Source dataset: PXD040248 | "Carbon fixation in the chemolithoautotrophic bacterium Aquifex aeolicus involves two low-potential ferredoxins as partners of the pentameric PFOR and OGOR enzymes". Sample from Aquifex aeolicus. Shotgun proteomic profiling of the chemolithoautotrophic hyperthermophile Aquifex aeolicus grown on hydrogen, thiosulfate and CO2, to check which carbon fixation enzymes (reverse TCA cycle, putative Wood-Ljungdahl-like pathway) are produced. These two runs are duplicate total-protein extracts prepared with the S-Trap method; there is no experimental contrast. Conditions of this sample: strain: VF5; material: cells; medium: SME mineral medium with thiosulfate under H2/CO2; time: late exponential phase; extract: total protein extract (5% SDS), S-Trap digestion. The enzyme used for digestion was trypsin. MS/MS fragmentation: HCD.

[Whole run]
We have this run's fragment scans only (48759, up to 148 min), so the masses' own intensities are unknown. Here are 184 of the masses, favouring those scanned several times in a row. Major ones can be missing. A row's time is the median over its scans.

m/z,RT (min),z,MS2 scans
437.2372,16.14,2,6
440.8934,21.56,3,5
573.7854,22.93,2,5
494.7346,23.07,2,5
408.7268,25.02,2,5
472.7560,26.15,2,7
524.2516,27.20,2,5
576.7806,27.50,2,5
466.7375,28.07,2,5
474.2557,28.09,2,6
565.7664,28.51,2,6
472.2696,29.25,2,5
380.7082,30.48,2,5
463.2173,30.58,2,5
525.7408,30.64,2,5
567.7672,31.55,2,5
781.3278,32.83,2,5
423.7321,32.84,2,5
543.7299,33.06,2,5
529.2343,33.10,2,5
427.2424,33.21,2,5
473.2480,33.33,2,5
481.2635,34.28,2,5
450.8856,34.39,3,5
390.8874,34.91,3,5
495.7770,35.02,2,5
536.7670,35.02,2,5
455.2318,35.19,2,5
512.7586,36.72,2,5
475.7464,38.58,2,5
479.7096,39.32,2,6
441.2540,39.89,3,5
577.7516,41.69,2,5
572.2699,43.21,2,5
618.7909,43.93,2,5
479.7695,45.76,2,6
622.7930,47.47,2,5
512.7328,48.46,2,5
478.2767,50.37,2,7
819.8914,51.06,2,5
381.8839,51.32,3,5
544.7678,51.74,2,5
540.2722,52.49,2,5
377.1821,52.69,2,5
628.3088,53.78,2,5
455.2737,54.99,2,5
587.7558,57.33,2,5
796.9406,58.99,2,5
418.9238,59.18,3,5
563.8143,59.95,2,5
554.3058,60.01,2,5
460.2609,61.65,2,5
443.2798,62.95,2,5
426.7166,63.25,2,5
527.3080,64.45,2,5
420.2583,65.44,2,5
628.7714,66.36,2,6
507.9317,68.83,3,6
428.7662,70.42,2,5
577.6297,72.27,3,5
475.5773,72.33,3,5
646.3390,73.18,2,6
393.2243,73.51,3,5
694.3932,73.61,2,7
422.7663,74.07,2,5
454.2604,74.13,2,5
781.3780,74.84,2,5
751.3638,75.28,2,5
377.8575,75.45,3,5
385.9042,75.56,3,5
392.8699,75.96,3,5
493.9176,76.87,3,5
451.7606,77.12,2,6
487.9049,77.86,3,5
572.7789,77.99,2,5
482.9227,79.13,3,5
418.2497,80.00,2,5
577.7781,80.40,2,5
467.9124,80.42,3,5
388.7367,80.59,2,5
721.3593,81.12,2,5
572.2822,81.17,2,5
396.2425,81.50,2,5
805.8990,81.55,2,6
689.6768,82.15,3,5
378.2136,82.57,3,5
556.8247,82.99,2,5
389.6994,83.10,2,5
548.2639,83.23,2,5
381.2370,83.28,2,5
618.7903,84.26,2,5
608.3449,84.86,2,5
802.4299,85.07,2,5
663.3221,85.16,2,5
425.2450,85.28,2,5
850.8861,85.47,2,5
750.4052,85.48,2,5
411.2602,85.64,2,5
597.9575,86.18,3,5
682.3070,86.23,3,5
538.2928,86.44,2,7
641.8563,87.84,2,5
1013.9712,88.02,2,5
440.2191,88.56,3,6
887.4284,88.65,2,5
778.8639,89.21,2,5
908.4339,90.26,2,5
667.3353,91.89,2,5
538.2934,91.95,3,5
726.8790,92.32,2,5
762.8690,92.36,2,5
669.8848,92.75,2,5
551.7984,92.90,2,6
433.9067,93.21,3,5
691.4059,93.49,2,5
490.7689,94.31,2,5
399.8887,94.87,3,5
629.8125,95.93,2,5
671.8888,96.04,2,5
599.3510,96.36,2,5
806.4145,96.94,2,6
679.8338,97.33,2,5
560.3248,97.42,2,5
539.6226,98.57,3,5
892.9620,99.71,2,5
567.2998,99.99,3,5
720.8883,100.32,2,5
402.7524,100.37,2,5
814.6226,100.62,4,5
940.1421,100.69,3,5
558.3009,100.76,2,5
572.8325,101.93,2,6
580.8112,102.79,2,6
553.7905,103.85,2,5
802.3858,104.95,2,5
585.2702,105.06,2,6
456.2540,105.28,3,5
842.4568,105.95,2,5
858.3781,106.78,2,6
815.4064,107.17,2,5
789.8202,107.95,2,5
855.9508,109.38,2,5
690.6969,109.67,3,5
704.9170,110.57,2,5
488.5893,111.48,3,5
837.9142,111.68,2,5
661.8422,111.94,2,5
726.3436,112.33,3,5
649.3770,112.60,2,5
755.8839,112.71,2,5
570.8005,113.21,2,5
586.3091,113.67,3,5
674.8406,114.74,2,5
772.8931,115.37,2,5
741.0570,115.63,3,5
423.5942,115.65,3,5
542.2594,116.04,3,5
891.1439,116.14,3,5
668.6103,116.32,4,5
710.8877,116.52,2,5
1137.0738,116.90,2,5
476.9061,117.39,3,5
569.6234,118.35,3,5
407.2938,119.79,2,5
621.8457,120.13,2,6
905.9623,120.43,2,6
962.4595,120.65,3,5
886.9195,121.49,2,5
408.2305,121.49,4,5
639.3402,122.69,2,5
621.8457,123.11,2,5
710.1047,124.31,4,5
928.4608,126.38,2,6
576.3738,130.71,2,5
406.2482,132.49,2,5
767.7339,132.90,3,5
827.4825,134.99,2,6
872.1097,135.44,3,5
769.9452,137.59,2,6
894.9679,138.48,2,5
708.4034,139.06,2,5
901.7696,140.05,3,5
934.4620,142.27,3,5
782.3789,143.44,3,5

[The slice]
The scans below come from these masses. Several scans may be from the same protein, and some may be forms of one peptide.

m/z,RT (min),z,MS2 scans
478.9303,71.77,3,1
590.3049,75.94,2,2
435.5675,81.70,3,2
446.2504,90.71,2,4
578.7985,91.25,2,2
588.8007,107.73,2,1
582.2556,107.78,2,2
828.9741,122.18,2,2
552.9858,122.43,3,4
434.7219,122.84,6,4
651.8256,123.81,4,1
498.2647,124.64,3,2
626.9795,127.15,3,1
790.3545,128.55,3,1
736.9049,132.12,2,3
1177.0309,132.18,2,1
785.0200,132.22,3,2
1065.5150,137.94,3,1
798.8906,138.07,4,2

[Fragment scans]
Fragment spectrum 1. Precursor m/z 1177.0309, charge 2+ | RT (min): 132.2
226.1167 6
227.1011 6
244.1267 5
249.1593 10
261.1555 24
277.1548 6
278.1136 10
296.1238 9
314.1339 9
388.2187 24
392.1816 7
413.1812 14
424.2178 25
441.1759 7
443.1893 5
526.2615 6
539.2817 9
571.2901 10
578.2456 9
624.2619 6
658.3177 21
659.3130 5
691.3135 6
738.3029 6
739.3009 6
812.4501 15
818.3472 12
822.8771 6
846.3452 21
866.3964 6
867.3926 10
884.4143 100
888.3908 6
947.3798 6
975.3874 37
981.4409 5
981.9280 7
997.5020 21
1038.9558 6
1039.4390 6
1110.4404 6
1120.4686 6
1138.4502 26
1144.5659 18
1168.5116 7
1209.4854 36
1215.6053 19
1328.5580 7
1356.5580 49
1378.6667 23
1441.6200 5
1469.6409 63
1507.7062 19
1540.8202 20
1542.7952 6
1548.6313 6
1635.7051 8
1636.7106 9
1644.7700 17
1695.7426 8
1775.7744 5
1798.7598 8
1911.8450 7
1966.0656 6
Sequence: IYDADMHEYAFLPESFYNK [near certain, 99%]
Interpreted peaks: 261.1555 y2, 424.2178 y3, 571.2901 y4, 658.3177 y5, 884.4143 y7, 997.5020 y8, 1144.5659 y9, 1215.6053 y10, 1378.6667 y11, 1507.7062 y12, 1644.7700 y13, 981.4409 y16(2+), 1038.9558 y17(2+), 277.1548 b2, 392.1816 b3, 578.2456 b5, 846.3452 b7, 975.3874 b8, 1138.4502 b9, 1209.4854 b10, 1356.5580 b11, 1469.6409 b12, 1695.7426 b14, 244.1267 y2-17, 866.3964 y7-18, 867.3926 y7-17, 249.1593 a2, 818.3472 a7, 1328.5580 a11, 1168.5116 parent-17(2+), 227.1011 internal PE, 296.1238 internal PES-18, 314.1339 internal PES, 624.2619 internal PESFY
Probable second peptide in the scan: YGGYIYSSSEDDFSEIGFSTK, charge 2, m/z 1176.51; its peaks: 278.1136 b3, 441.1759 b4, 539.2817 y5, 1635.7051 y15, 1798.7598 y16, 1911.8450 y17

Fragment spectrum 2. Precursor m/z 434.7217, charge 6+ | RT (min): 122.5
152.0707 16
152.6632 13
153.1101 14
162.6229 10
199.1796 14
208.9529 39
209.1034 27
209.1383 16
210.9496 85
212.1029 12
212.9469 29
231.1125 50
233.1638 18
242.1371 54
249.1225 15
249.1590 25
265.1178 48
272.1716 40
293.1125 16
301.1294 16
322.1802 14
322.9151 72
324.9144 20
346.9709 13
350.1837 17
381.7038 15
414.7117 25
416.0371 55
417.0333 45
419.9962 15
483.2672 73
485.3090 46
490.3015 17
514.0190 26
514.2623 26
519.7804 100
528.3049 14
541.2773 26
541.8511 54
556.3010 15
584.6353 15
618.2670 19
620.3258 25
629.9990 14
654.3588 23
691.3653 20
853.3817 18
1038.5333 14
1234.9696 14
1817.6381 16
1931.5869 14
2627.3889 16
Sequence: YEFLYHEYLAHVPLHAHPNPR [very likely, 90%]
Interpreted peaks: 272.1716 y2, 483.2672 y4, 242.1371 y4(2+), 620.3258 y5, 691.3653 y6, 414.7117 y7(2+), 519.7804 y9(2+), 629.9990 y16(3+), 293.1125 b2, 853.3817 b6, 265.1178 a2, 556.3010 internal PLHAH

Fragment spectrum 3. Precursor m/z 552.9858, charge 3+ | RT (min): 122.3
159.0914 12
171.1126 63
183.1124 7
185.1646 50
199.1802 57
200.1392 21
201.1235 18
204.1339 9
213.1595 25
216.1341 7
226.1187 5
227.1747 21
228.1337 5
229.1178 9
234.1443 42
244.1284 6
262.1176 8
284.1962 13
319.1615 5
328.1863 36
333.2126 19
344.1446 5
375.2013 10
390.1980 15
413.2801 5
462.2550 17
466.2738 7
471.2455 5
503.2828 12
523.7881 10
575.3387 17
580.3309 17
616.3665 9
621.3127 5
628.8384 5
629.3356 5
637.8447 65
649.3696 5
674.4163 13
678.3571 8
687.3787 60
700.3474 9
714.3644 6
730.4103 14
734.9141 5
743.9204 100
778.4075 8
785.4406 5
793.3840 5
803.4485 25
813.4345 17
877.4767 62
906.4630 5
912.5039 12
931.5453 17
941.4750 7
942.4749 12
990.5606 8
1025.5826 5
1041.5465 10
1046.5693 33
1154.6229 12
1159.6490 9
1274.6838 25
Sequence: AVLVDIDKEVIEVSK [near certain, 99%]
Interpreted peaks: 234.1443 y2, 333.2126 y3, 462.2550 y4, 575.3387 y5, 803.4485 y7, 931.5453 y8, 466.2738 y8(2+), 1046.5693 y9, 523.7881 y9(2+), 1159.6490 y10, 580.3309 y10(2+), 1274.6838 y11, 637.8447 y11(2+), 687.3787 y12(2+), 743.9204 y13(2+), 171.1126 b2, 284.1962 b3, 216.1341 y2-18, 785.4406 y7-18, 628.8384 y11-18(2+), 629.3356 y11-17(2+), 734.9141 y13-18(2+), 185.1646 internal VL-28, 201.1235 internal DI-28, 213.1595 internal VL, 229.1178 internal DI, 244.1284 internal DK, 328.1863 internal LVD, 344.1446 internal DID, 471.2455 internal EVIE

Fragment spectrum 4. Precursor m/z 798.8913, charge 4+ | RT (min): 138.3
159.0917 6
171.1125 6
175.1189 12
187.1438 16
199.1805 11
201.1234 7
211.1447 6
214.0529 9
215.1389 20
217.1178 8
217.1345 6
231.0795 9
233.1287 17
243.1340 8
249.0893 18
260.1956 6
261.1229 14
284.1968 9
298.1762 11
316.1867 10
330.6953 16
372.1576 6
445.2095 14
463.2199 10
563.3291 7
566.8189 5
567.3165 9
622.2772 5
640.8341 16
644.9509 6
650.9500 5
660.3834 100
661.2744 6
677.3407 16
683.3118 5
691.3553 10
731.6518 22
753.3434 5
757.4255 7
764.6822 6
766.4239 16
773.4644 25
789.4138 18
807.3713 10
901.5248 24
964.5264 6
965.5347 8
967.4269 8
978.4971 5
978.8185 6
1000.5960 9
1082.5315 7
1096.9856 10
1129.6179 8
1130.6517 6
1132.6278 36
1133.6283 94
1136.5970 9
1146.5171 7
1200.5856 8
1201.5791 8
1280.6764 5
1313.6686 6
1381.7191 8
Sequence: YPYANPDEYAHLYEHSLEVQLPFLQR [very likely, 90%]
Interpreted peaks: 175.1189 y1, 563.3291 y4, 660.3834 y5, 330.6953 y5(2+), 773.4644 y6, 901.5248 y7, 1000.5960 y8, 261.1229 b2, 661.2744 b11(2+), 650.9500 b16(3+), 1096.9856 b18(2+), 731.6518 b18(3+), 1146.5171 b19(2+), 764.6822 b19(3+), 807.3713 b20(3+), 789.4138 y13-18(2+), 233.1287 a2

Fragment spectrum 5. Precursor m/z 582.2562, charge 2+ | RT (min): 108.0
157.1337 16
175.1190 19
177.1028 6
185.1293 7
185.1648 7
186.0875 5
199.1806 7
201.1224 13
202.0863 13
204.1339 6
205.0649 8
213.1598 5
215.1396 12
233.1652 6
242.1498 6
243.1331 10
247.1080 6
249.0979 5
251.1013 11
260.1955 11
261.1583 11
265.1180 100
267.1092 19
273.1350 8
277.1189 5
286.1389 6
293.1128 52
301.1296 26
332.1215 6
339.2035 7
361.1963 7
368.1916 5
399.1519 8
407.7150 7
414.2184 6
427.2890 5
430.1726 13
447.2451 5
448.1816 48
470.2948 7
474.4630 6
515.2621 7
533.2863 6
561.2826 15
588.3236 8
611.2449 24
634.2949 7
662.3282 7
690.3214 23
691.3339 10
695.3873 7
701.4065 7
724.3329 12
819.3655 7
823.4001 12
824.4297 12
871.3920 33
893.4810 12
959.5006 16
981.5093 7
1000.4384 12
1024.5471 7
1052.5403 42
Sequence: YEFLYHEY [near certain, 99%]
Interpreted peaks: 448.1816 y3, 611.2449 y4, 724.3329 y5, 871.3920 y6, 1000.4384 y7, 293.1128 b2, 430.1726 y3-18, 265.1180 a2, 561.2826 internal FLYH

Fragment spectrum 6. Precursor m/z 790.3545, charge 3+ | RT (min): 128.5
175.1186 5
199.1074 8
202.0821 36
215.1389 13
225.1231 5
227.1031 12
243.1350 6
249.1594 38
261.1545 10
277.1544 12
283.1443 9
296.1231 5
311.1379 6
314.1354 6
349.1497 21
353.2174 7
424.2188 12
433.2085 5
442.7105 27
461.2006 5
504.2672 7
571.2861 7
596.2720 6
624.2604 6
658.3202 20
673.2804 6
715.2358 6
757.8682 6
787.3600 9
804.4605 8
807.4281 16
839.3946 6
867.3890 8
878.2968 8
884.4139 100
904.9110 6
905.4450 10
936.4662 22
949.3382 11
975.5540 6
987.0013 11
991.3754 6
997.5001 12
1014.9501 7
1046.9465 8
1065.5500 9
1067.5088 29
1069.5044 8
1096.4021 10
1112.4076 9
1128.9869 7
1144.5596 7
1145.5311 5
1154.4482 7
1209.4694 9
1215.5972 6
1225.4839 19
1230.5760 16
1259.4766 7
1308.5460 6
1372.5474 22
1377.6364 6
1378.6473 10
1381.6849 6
Relative to scan 1, the neutral mass is about 15.99 Da heavier. Shared peaks include that scan's y3, y4, y5, y7, y8, y9, y10 and y11. Moved by the same mass, divided by the ion's charge: that scan's b8 to 991.3754, b9 to 1154.4482, b10 to 1225.4839, b11 to 1372.5474, y17(2+) to 1046.9465.
Sequence: IYDADM[+15.9949]HEYAFLPESFYNK [near certain, 99%]
Interpreted peaks: 261.1545 y2, 424.2188 y3, 571.2861 y4, 658.3202 y5, 787.3600 y6, 884.4139 y7, 442.7105 y7(2+), 997.5001 y8, 1144.5596 y9, 1215.5972 y10, 1378.6473 y11, 1046.9465 y17(2+), 277.1544 b2, 991.3754 b8, 1154.4482 b9, 1225.4839 b10, 1372.5474 b11, 867.3890 y7-17, 1014.9501 y17-64(2+), 1308.5460 b11-64, 249.1594 a2, 199.1074 internal PE-28, 227.1031 internal PE, 283.1443 internal FY-28, 296.1231 internal PES-18, 311.1379 internal FY, 314.1354 internal PES, 461.2006 internal PESF, 624.2604 internal PESFY
Probable second peptide in the scan: SNFYMEGFVEEVK, charge 2, m/z 789.86; its peaks: 202.0821 b2, 349.1497 b3, 504.2672 y4, 807.4281 y7, 936.4662 y8, 1067.5088 y9, 1230.5760 y10, 1377.6364 y11

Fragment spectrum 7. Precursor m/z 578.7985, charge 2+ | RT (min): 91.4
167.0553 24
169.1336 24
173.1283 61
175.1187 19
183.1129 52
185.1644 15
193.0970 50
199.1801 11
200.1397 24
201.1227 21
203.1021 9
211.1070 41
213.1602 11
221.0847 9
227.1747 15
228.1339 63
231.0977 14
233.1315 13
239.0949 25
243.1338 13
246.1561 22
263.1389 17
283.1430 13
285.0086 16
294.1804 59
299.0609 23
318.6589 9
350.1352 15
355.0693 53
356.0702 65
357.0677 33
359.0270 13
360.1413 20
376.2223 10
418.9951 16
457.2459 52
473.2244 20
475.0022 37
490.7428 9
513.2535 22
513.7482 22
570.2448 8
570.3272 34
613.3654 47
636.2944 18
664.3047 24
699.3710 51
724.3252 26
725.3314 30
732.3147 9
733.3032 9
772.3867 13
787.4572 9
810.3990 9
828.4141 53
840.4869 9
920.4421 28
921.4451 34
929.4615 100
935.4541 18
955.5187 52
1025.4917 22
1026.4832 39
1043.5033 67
Sequence: LNTEELYFK [near certain, 99%]
Interpreted peaks: 294.1804 y2, 457.2459 y3, 570.3272 y4, 699.3710 y5, 828.4141 y6, 929.4615 y7, 1043.5033 y8, 228.1339 b2, 810.3990 y6-18, 1025.4917 y8-18, 1026.4832 y8-17, 513.2535 y8-18(2+), 211.1070 b2-17, 570.2448 b5-17, 200.1397 a2, 360.1413 internal TEE, 473.2244 internal TEEL

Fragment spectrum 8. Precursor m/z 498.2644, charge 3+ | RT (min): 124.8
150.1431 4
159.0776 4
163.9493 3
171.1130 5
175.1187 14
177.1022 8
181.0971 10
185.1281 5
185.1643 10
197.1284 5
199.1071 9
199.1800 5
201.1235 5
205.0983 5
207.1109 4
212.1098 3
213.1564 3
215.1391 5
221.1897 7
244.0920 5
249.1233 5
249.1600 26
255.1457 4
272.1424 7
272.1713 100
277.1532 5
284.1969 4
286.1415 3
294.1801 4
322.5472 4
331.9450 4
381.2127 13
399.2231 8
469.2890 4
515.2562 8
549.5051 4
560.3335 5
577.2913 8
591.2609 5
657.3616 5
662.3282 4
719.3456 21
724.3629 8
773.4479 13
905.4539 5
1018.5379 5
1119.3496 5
Sequence: YLPTLSVGFQDPR [near certain, 99%]
Interpreted peaks: 175.1187 y1, 272.1713 y2, 515.2562 y4, 662.3282 y5, 719.3456 y6, 905.4539 y8, 1018.5379 y9, 277.1532 b2, 255.1457 y2-17, 249.1233 y4-18(2+), 657.3616 b6-18, 249.1600 a2, 171.1130 internal PT-28, 177.1022 internal GF-28, 181.0971 internal PT-18, 197.1284 internal TL-18, 199.1071 internal PT, 201.1235 internal LS, 205.0983 internal GF, 215.1391 internal TL, 244.0920 internal QD, 399.2231 internal PTLS

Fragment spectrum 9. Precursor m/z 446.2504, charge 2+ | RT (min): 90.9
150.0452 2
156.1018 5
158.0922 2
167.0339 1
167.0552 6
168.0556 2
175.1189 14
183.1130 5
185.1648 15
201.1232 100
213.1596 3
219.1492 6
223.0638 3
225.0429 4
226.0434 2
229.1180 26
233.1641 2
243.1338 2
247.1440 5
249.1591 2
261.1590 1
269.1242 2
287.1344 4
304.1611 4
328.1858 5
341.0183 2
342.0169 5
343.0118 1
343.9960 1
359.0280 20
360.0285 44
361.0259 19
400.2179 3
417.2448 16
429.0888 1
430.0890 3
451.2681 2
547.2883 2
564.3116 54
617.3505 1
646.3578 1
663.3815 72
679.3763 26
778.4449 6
Sequence: DIVFIER [near certain, 99%]
Interpreted peaks: 175.1189 y1, 304.1611 y2, 417.2448 y3, 564.3116 y4, 663.3815 y5, 229.1180 b2, 328.1858 b3, 158.0922 y1-17, 287.1344 y2-17, 400.2179 y3-17, 547.2883 y4-17, 646.3578 y5-17, 201.1232 a2, 185.1648 internal IV-28, 213.1596 internal IV, 219.1492 internal VF-28, 233.1641 internal FI-28, 243.1338 internal IE, 247.1440 internal VF, 261.1590 internal FI

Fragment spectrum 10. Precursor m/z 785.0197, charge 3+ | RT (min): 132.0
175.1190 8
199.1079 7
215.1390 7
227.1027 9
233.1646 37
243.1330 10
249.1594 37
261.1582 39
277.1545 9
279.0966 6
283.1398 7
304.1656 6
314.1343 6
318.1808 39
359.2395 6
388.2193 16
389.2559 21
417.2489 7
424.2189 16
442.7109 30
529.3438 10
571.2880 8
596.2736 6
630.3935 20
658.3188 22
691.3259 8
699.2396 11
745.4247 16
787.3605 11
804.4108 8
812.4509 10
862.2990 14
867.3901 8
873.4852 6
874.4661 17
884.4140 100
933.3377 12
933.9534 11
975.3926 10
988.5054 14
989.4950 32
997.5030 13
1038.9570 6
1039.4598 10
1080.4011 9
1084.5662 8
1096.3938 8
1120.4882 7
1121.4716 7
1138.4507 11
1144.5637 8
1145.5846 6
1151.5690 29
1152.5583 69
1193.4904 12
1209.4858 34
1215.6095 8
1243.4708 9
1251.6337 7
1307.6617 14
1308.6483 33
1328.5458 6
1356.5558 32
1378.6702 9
Same neutral mass as scan 1, at another charge and at about the same time. Recurring here: that scan's y4, y5, y7, y8, y9, y10, y11 and y17(2+).
Sequence: IYDADMHEYAFLPESFYNK [near certain, 99%]
Interpreted peaks: 261.1582 y2, 424.2189 y3, 571.2880 y4, 658.3188 y5, 787.3605 y6, 884.4140 y7, 442.7109 y7(2+), 997.5030 y8, 1144.5637 y9, 1215.6095 y10, 1378.6702 y11, 1038.9570 y17(2+), 1120.4882 y18(2+), 277.1545 b2, 975.3926 b8, 1138.4507 b9, 1209.4858 b10, 1356.5558 b11, 867.3901 y7-17, 249.1594 a2, 199.1079 internal PE-28, 227.1027 internal PE, 279.0966 internal YD, 314.1343 internal PES, 1039.4598 y17(2+) 13C

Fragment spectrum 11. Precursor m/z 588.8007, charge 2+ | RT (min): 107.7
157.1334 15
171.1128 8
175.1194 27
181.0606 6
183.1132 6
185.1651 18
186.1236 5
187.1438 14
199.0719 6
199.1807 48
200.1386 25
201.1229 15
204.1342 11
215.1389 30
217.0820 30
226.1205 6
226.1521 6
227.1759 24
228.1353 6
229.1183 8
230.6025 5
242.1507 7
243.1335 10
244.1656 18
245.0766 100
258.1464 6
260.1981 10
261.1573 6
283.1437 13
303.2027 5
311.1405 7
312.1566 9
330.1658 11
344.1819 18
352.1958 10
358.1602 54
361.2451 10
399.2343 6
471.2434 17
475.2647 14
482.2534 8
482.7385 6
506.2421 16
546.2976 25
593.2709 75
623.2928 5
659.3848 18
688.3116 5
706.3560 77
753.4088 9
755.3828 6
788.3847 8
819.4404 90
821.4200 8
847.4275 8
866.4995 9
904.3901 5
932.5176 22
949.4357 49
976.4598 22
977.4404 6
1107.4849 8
Sequence: DEILISAMER [near certain, 99%]
Interpreted peaks: 175.1194 y1, 506.2421 y4, 593.2709 y5, 706.3560 y6, 819.4404 y7, 932.5176 y8, 245.0766 b2, 358.1602 b3, 471.2434 b4, 217.0820 a2, 330.1658 a3, 183.1132 internal IS-18, 199.1807 internal IL-28, 201.1229 internal IS, 227.1759 internal IL
Probable second peptide in the scan: EIRPYEMGMLASVNR, charge 3, m/z 589.30; its peaks: 243.1335 b2, 399.2343 b3, 475.2647 y4, 546.2976 y5, 659.3848 y6, 976.4598 b8

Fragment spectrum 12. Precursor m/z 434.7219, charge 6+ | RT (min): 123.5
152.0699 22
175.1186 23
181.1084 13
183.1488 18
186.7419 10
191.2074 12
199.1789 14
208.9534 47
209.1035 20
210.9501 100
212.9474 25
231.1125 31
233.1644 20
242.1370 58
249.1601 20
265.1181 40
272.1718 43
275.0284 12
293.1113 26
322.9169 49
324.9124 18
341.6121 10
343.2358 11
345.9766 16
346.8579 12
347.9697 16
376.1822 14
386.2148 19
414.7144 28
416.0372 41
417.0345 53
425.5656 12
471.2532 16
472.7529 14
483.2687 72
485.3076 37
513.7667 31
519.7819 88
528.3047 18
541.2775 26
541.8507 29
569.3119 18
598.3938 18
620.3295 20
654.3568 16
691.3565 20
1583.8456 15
Same precursor as scan 2. Shared peaks include scan 2's b2, y2, y4, y4(2+), y5, y6, y7(2+) and y9(2+).
Sequence: YEFLYHEYLAHVPLHAHPNPR [near certain, 99%]
Interpreted peaks: 175.1186 y1, 272.1718 y2, 386.2148 y3, 483.2687 y4, 242.1370 y4(2+), 620.3295 y5, 691.3565 y6, 414.7144 y7(2+), 471.2532 y8(2+), 519.7819 y9(2+), 346.8579 y9(3+), 569.3119 y10(2+), 425.5656 y11(3+), 293.1113 b2, 265.1181 a2

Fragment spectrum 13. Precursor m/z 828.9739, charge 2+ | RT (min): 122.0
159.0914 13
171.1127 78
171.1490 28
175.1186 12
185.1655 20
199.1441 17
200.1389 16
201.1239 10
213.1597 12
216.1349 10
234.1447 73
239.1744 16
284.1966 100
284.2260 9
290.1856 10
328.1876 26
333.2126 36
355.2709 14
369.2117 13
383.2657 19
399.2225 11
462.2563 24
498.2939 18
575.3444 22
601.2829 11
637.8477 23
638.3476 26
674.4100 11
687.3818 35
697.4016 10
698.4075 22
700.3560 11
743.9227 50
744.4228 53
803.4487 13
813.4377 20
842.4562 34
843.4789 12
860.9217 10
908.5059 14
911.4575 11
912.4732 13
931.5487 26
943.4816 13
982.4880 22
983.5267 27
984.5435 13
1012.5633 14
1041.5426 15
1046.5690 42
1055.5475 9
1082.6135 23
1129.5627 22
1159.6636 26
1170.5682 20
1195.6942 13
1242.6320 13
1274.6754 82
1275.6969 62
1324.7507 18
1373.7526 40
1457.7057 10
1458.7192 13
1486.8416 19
Same neutral mass as scan 3, at another charge and at about the same time. Shared peaks include that scan's y7, y8, y9, y10, y11, y11(2+), y12(2+) and y13(2+).
Sequence: AVLVDIDKEVIEVSK [near certain, 99%]
Interpreted peaks: 234.1447 y2, 333.2126 y3, 462.2563 y4, 575.3444 y5, 674.4100 y6, 803.4487 y7, 931.5487 y8, 1046.5690 y9, 1159.6636 y10, 1274.6754 y11, 637.8477 y11(2+), 1373.7526 y12, 687.3818 y12(2+), 1486.8416 y13, 743.9227 y13(2+), 171.1127 b2, 284.1966 b3, 383.2657 b4, 498.2939 b5, 983.5267 b9, 1082.6135 b10, 1195.6942 b11, 1324.7507 b12, 216.1349 y2-18, 355.2709 a4, 185.1655 internal VL-28, 213.1597 internal VL, 328.1876 internal LVD, 638.3476 y11(2+) 13C, 744.4228 y13(2+) 13C

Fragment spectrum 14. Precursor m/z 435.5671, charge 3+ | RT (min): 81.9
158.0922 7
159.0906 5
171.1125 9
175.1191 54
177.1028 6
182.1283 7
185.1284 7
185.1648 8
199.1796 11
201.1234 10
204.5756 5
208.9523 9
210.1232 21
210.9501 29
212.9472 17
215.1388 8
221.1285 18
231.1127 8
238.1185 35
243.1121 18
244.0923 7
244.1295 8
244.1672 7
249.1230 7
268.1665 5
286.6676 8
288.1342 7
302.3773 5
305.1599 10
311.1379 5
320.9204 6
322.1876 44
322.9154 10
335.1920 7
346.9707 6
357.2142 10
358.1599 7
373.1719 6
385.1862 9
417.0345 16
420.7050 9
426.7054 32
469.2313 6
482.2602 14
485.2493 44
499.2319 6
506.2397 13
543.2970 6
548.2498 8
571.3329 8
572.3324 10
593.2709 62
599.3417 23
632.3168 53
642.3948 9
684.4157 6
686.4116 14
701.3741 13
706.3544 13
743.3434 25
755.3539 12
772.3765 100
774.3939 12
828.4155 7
Against scan 11, this peptide measures about 128.09 Da heavier. Recurring here: scan 11's y1, y4, y5 and y6. Moved by the same mass: that scan's b2 to 373.1719 (b3 here), b4 to 599.3417 (b5 here).
Sequence: KDEILISAMER [near certain, 99%]
Interpreted peaks: 175.1191 y1, 506.2397 y4, 593.2709 y5, 706.3544 y6, 244.1295 b2, 373.1719 b3, 599.3417 b5, 158.0922 y1-17, 288.1342 y5-18(2+), 469.2313 b4-17, 358.1599 internal DEI

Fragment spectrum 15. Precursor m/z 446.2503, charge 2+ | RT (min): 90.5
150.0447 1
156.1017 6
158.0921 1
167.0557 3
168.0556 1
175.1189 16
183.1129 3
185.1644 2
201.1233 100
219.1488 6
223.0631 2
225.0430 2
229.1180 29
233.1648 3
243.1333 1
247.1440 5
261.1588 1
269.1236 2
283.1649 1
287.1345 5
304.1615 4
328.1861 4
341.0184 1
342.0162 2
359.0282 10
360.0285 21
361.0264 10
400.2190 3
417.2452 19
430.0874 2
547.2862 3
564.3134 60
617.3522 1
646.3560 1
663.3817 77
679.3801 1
Same precursor as scan 9 and at about the same time. Shared peaks include that scan's b2, b3, y1, y2, y3, y4 and y5.
Sequence: DIVFIER [near certain, 99%]
Interpreted peaks: 175.1189 y1, 304.1615 y2, 417.2452 y3, 564.3134 y4, 663.3817 y5, 229.1180 b2, 328.1861 b3, 158.0921 y1-17, 287.1345 y2-17, 400.2190 y3-17, 547.2862 y4-17, 646.3560 y5-17, 201.1233 a2, 219.1488 internal VF-28, 233.1648 internal FI-28, 243.1333 internal IE, 247.1440 internal VF, 261.1588 internal FI

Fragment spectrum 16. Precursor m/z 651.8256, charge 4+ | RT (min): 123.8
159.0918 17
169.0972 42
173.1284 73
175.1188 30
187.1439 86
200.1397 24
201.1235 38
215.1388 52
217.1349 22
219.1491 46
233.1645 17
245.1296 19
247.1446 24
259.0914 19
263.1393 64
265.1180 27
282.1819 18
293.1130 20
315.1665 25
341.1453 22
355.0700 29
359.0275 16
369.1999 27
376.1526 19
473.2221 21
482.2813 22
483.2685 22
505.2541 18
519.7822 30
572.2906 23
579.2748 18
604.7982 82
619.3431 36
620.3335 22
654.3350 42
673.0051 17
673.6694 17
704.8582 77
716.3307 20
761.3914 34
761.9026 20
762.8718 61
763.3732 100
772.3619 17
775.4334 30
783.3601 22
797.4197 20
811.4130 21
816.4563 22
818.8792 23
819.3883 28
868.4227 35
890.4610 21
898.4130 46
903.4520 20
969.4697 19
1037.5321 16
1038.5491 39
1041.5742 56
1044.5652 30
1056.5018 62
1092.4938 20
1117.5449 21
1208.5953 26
Sequence: YEFLYHEYLAHVPLHAHPNPR as its M+1 isotope [toss-up, 55%]
Interpreted peaks: 175.1188 y1, 483.2685 y4, 620.3335 y5, 1038.5491 y9, 519.7822 y9(2+), 293.1130 b2, 716.3307 b5, 783.3601 b12(2+), 265.1180 a2

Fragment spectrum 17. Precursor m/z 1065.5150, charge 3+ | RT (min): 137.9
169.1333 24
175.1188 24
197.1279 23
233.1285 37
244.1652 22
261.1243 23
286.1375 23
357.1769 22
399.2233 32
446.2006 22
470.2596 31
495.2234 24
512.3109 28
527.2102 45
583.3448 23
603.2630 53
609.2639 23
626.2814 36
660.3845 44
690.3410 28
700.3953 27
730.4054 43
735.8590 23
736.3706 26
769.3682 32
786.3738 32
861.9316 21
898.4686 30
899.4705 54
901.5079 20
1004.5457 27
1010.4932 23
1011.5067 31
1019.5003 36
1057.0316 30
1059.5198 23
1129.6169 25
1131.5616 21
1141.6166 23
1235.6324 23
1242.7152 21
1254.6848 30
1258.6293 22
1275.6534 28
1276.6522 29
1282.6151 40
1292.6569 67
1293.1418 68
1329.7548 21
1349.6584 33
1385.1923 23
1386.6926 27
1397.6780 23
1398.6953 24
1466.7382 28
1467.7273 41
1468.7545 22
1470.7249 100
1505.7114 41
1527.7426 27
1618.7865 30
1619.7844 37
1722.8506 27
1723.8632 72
Sequence: YPYANPDEYAHLYEHSLEVQLPFLQR as its M+2 isotope [very likely, 85%]
Interpreted peaks: 175.1188 y1, 660.3845 y5, 901.5079 y7, 1129.6169 y9, 1242.7152 y10, 1329.7548 y11, 1292.6569 y21(2+), 1349.6584 y22(2+), 1385.1923 y23(2+), 1466.7382 y24(2+), 1010.4932 y25(3+), 261.1243 b2, 495.2234 b4, 609.2639 b5, 233.1285 a2, 357.1769 internal EVQ, 446.2006 internal PYAN, 470.2596 internal LEVQ

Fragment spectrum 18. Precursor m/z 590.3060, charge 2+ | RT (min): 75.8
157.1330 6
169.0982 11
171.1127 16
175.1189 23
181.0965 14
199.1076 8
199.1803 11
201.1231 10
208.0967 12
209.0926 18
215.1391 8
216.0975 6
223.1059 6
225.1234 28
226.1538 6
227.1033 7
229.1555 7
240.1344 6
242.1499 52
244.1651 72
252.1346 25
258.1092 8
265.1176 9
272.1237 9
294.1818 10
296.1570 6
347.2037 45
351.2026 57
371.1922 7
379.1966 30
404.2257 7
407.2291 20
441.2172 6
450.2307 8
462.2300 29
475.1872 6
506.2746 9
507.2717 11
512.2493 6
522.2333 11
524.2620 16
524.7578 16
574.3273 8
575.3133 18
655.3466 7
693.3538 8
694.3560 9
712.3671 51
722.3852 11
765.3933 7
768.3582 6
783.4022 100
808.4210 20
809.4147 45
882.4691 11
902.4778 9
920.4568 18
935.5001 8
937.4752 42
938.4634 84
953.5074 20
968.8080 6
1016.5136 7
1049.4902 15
Sequence: EPAVAGTFYPK [near certain, 99%]
Interpreted peaks: 244.1651 y2, 407.2291 y3, 655.3466 y5, 712.3671 y6, 783.4022 y7, 882.4691 y8, 953.5074 y9, 227.1033 b2, 226.1538 y2-18, 694.3560 y6-18, 765.3933 y7-18, 935.5001 y9-18, 209.0926 b2-18, 379.1966 b4-18, 450.2307 b5-18, 199.1076 a2
Probable second peptide in the scan: LQESFLNTAR, charge 2, m/z 589.81; its peaks: 175.1189 y1, 242.1499 b2, 347.2037 y3, 371.1922 b3, 574.3273 y5, 937.4752 y8

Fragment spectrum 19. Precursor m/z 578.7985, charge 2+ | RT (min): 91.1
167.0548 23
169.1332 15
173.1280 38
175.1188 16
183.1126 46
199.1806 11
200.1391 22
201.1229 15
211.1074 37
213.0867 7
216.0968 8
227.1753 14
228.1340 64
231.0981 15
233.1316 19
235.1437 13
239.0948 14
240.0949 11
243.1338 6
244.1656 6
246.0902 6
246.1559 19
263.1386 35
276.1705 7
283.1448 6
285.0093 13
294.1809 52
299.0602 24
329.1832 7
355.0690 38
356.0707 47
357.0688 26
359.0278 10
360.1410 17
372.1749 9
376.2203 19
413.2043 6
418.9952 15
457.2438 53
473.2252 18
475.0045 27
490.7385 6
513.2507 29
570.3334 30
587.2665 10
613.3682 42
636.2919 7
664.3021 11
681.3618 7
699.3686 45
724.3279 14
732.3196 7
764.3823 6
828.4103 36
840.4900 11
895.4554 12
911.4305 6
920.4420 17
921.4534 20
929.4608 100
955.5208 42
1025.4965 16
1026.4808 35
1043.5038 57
The same precursor as scan 7 and at about the same time. The peaks in common include that scan's b2, y2, y3, y4, y5, y6, y7 and y8.
Sequence: LNTEELYFK [near certain, 99%]
Interpreted peaks: 294.1809 y2, 457.2438 y3, 570.3334 y4, 699.3686 y5, 828.4103 y6, 929.4608 y7, 1043.5038 y8, 228.1340 b2, 329.1832 b3, 587.2665 b5, 276.1705 y2-18, 681.3618 y5-18, 1025.4965 y8-18, 1026.4808 y8-17, 513.2507 y8-18(2+), 211.1074 b2-17, 200.1391 a2, 213.0867 internal TE-18, 216.0968 internal NT, 231.0981 internal TE, 243.1338 internal EL, 360.1410 internal TEE, 372.1749 internal EEL, 473.2252 internal TEEL

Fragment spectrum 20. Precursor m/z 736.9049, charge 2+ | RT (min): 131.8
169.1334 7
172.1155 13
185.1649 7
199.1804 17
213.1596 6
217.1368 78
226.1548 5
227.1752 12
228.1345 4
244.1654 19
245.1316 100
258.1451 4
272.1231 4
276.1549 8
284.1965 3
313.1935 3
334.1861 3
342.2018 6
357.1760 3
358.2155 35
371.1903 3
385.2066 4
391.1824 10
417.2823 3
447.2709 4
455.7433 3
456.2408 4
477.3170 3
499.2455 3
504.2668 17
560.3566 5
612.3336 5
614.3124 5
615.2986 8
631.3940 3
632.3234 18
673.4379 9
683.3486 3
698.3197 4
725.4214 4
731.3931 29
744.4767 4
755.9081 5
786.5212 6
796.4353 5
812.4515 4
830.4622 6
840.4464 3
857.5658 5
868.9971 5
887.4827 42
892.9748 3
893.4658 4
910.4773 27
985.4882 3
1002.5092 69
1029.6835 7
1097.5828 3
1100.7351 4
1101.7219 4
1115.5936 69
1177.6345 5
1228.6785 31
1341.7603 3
Sequence: MLILDGVVQLDEK [near certain, 99%]
Interpreted peaks: 276.1549 y2, 391.1824 y3, 504.2668 y4, 632.3234 y5, 731.3931 y6, 830.4622 y7, 887.4827 y8, 1002.5092 y9, 1115.5936 y10, 1228.6785 y11, 1341.7603 y12, 245.1316 b2, 358.2155 b3, 258.1451 y2-18, 614.3124 y5-18, 615.2986 y5-17, 812.4515 y7-18, 985.4882 y9-17, 1097.5828 y10-18, 217.1368 a2, 199.1804 internal LI-28, 227.1752 internal LI, 228.1345 internal VQ, 272.1231 internal DGV, 342.2018 internal ILD, 357.1760 internal QLD, 371.1903 internal DGVV, 385.2066 internal LDGV
Probable second peptide in the scan: VLAFHDINPVAPVHILIIPK, charge 3, m/z 736.11; its peaks: 213.1596 b2, 244.1654 y2, 284.1965 b3, 683.3486 b6, 796.4353 b7, 910.4773 b8, 1029.6835 y9, 1177.6345 b11

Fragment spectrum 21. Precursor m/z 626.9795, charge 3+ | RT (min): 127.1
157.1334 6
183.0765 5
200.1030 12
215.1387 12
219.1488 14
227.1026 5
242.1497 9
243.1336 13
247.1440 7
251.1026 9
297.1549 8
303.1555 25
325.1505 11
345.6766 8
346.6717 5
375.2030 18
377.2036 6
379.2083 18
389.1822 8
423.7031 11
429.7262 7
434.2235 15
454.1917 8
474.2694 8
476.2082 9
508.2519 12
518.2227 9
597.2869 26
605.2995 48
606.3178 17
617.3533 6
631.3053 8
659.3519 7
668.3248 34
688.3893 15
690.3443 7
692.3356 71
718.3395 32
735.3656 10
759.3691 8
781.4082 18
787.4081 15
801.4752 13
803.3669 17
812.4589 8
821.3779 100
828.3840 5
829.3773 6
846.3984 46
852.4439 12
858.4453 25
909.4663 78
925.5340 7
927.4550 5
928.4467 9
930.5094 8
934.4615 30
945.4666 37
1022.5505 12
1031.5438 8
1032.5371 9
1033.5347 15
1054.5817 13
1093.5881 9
Sequence: SPYQEIQVIESPEFGR [near certain, 99%]
Interpreted peaks: 379.2083 y3, 508.2519 y4, 605.2995 y5, 303.1555 y5(2+), 692.3356 y6, 346.6717 y6(2+), 821.3779 y7, 934.4615 y8, 1033.5347 y9, 476.2082 b4, 718.3395 b6, 846.3984 b7, 945.4666 b8, 803.3669 y7-18, 828.3840 b7-18, 829.3773 b7-17, 927.4550 b8-18, 928.4467 b8-17, 690.3443 a6, 215.1387 internal EI-28, 227.1026 internal PE, 242.1497 internal IQ, 243.1336 internal EI, 389.1822 internal PYQ, 518.2227 internal PYQE, 631.3053 internal PYQEI, 759.3691 internal PYQEIQ

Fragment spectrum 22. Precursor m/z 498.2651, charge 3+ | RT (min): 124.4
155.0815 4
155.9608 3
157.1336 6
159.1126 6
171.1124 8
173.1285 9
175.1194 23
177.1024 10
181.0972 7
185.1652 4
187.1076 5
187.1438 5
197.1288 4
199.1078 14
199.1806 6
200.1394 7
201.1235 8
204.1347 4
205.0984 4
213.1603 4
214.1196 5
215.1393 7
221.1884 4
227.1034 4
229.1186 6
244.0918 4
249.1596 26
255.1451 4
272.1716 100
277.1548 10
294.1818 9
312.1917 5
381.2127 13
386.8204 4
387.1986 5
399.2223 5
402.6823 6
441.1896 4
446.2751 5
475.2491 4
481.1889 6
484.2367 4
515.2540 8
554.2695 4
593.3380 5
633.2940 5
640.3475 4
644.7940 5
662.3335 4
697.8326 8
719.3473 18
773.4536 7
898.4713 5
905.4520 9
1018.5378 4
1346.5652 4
Same precursor as scan 8 and at about the same time. The peaks in common include scan 8's b2, y1, y2, y4, y5, y6, y8 and y9.
Sequence: YLPTLSVGFQDPR [near certain, 99%]
Interpreted peaks: 175.1194 y1, 272.1716 y2, 387.1986 y3, 515.2540 y4, 662.3335 y5, 719.3473 y6, 905.4520 y8, 1018.5378 y9, 277.1548 b2, 475.2491 b4, 255.1451 y2-17, 249.1596 a2, 159.1126 internal SV-28, 171.1124 internal PT-28, 173.1285 internal LS-28, 177.1024 internal GF-28, 181.0972 internal PT-18, 187.1076 internal SV, 187.1438 internal TL-28, 197.1288 internal TL-18, 199.1078 internal PT, 201.1235 internal LS, 205.0984 internal GF, 215.1393 internal TL, 244.0918 internal QD, 294.1818 internal LPT-18, 312.1917 internal LPT, 399.2223 internal PTLS

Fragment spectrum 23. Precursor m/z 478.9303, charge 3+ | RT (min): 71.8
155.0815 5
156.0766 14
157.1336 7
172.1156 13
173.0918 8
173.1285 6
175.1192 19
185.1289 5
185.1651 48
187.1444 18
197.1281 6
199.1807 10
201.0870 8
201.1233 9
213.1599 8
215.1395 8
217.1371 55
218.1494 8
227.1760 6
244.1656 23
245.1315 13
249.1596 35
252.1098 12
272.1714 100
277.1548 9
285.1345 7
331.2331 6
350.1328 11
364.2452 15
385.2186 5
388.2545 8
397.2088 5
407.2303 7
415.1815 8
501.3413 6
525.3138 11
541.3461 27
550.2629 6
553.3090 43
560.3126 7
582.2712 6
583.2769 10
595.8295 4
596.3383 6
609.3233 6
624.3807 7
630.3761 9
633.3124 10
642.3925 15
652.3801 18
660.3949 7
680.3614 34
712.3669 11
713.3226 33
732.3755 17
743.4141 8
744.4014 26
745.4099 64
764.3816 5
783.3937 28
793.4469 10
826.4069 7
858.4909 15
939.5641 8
Against scan 18, the neutral mass is about 255.17 Da heavier. Shared peaks include that scan's y2, y3, y6 and y7.
Sequence: VREPAVAGTFYPK [very likely, 90%]
Interpreted peaks: 244.1656 y2, 407.2303 y3, 712.3669 y6, 783.3937 y7, 385.2186 b3, 553.3090 b5, 277.1548 b5(2+), 652.3801 b6, 525.3138 a5, 624.3807 a6
Probable second peptide in the scan: VIDELGIAK, charge 2, m/z 479.28; its peaks: 213.1599 b2, 218.1494 y2, 331.2331 y3, 388.2545 y4, 501.3413 y5, 745.4099 y7, 858.4909 y8

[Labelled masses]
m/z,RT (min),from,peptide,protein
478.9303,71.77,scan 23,VREPAVAGTFYPK,aq_890
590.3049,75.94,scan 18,EPAVAGTFYPK,aq_890
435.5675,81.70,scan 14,KDEILISAMER,aq_890
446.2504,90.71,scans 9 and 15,DIVFIER,speE1
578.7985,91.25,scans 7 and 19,LNTEELYFK,aq_890
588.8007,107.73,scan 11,DEILISAMER,aq_890
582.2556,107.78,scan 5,YEFLYHEY,speE1
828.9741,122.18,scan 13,AVLVDIDKEVIEVSK,speE1
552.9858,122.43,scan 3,AVLVDIDKEVIEVSK,speE1
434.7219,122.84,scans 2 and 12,YEFLYHEYLAHVPLHAHPNPR,speE1
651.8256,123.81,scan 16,YEFLYHEYLAHVPLHAHPNPR as its M+1 isotope (uncertain),"speE1, if the peptide is right"
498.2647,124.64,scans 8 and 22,YLPTLSVGFQDPR,speE1
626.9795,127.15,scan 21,SPYQEIQVIESPEFGR,speE1
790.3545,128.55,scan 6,IYDADM[+15.9949]HEYAFLPESFYNK,speE1
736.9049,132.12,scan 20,MLILDGVVQLDEK,speE1
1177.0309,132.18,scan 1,IYDADMHEYAFLPESFYNK,speE1
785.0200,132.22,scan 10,IYDADMHEYAFLPESFYNK,speE1
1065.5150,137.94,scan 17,YPYANPDEYAHLYEHSLEVQLPFLQR as its M+2 isotope,aq_890
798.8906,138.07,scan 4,YPYANPDEYAHLYEHSLEVQLPFLQR,aq_890

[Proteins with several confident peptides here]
- Scans 1, 2, 3, 5, 6, 8, 9, 10, 12, 13, 15, 20, 21 and 22: 8 peptides of Polyamine aminopropyltransferase 1 (speE1, O66473). These scans cover residues 3-9, 30-79, 104-118, 120-132 and 254-272 of its 280 residues. Scan 16 may belong here too.
- Scans 4, 7, 11, 14, 17, 18, 19 and 23: 6 peptides of MEMO1 family protein aq_890 (aq_890, O67039). These scans cover residues 3-15, 110-135 and 192-211 of its 267 residues.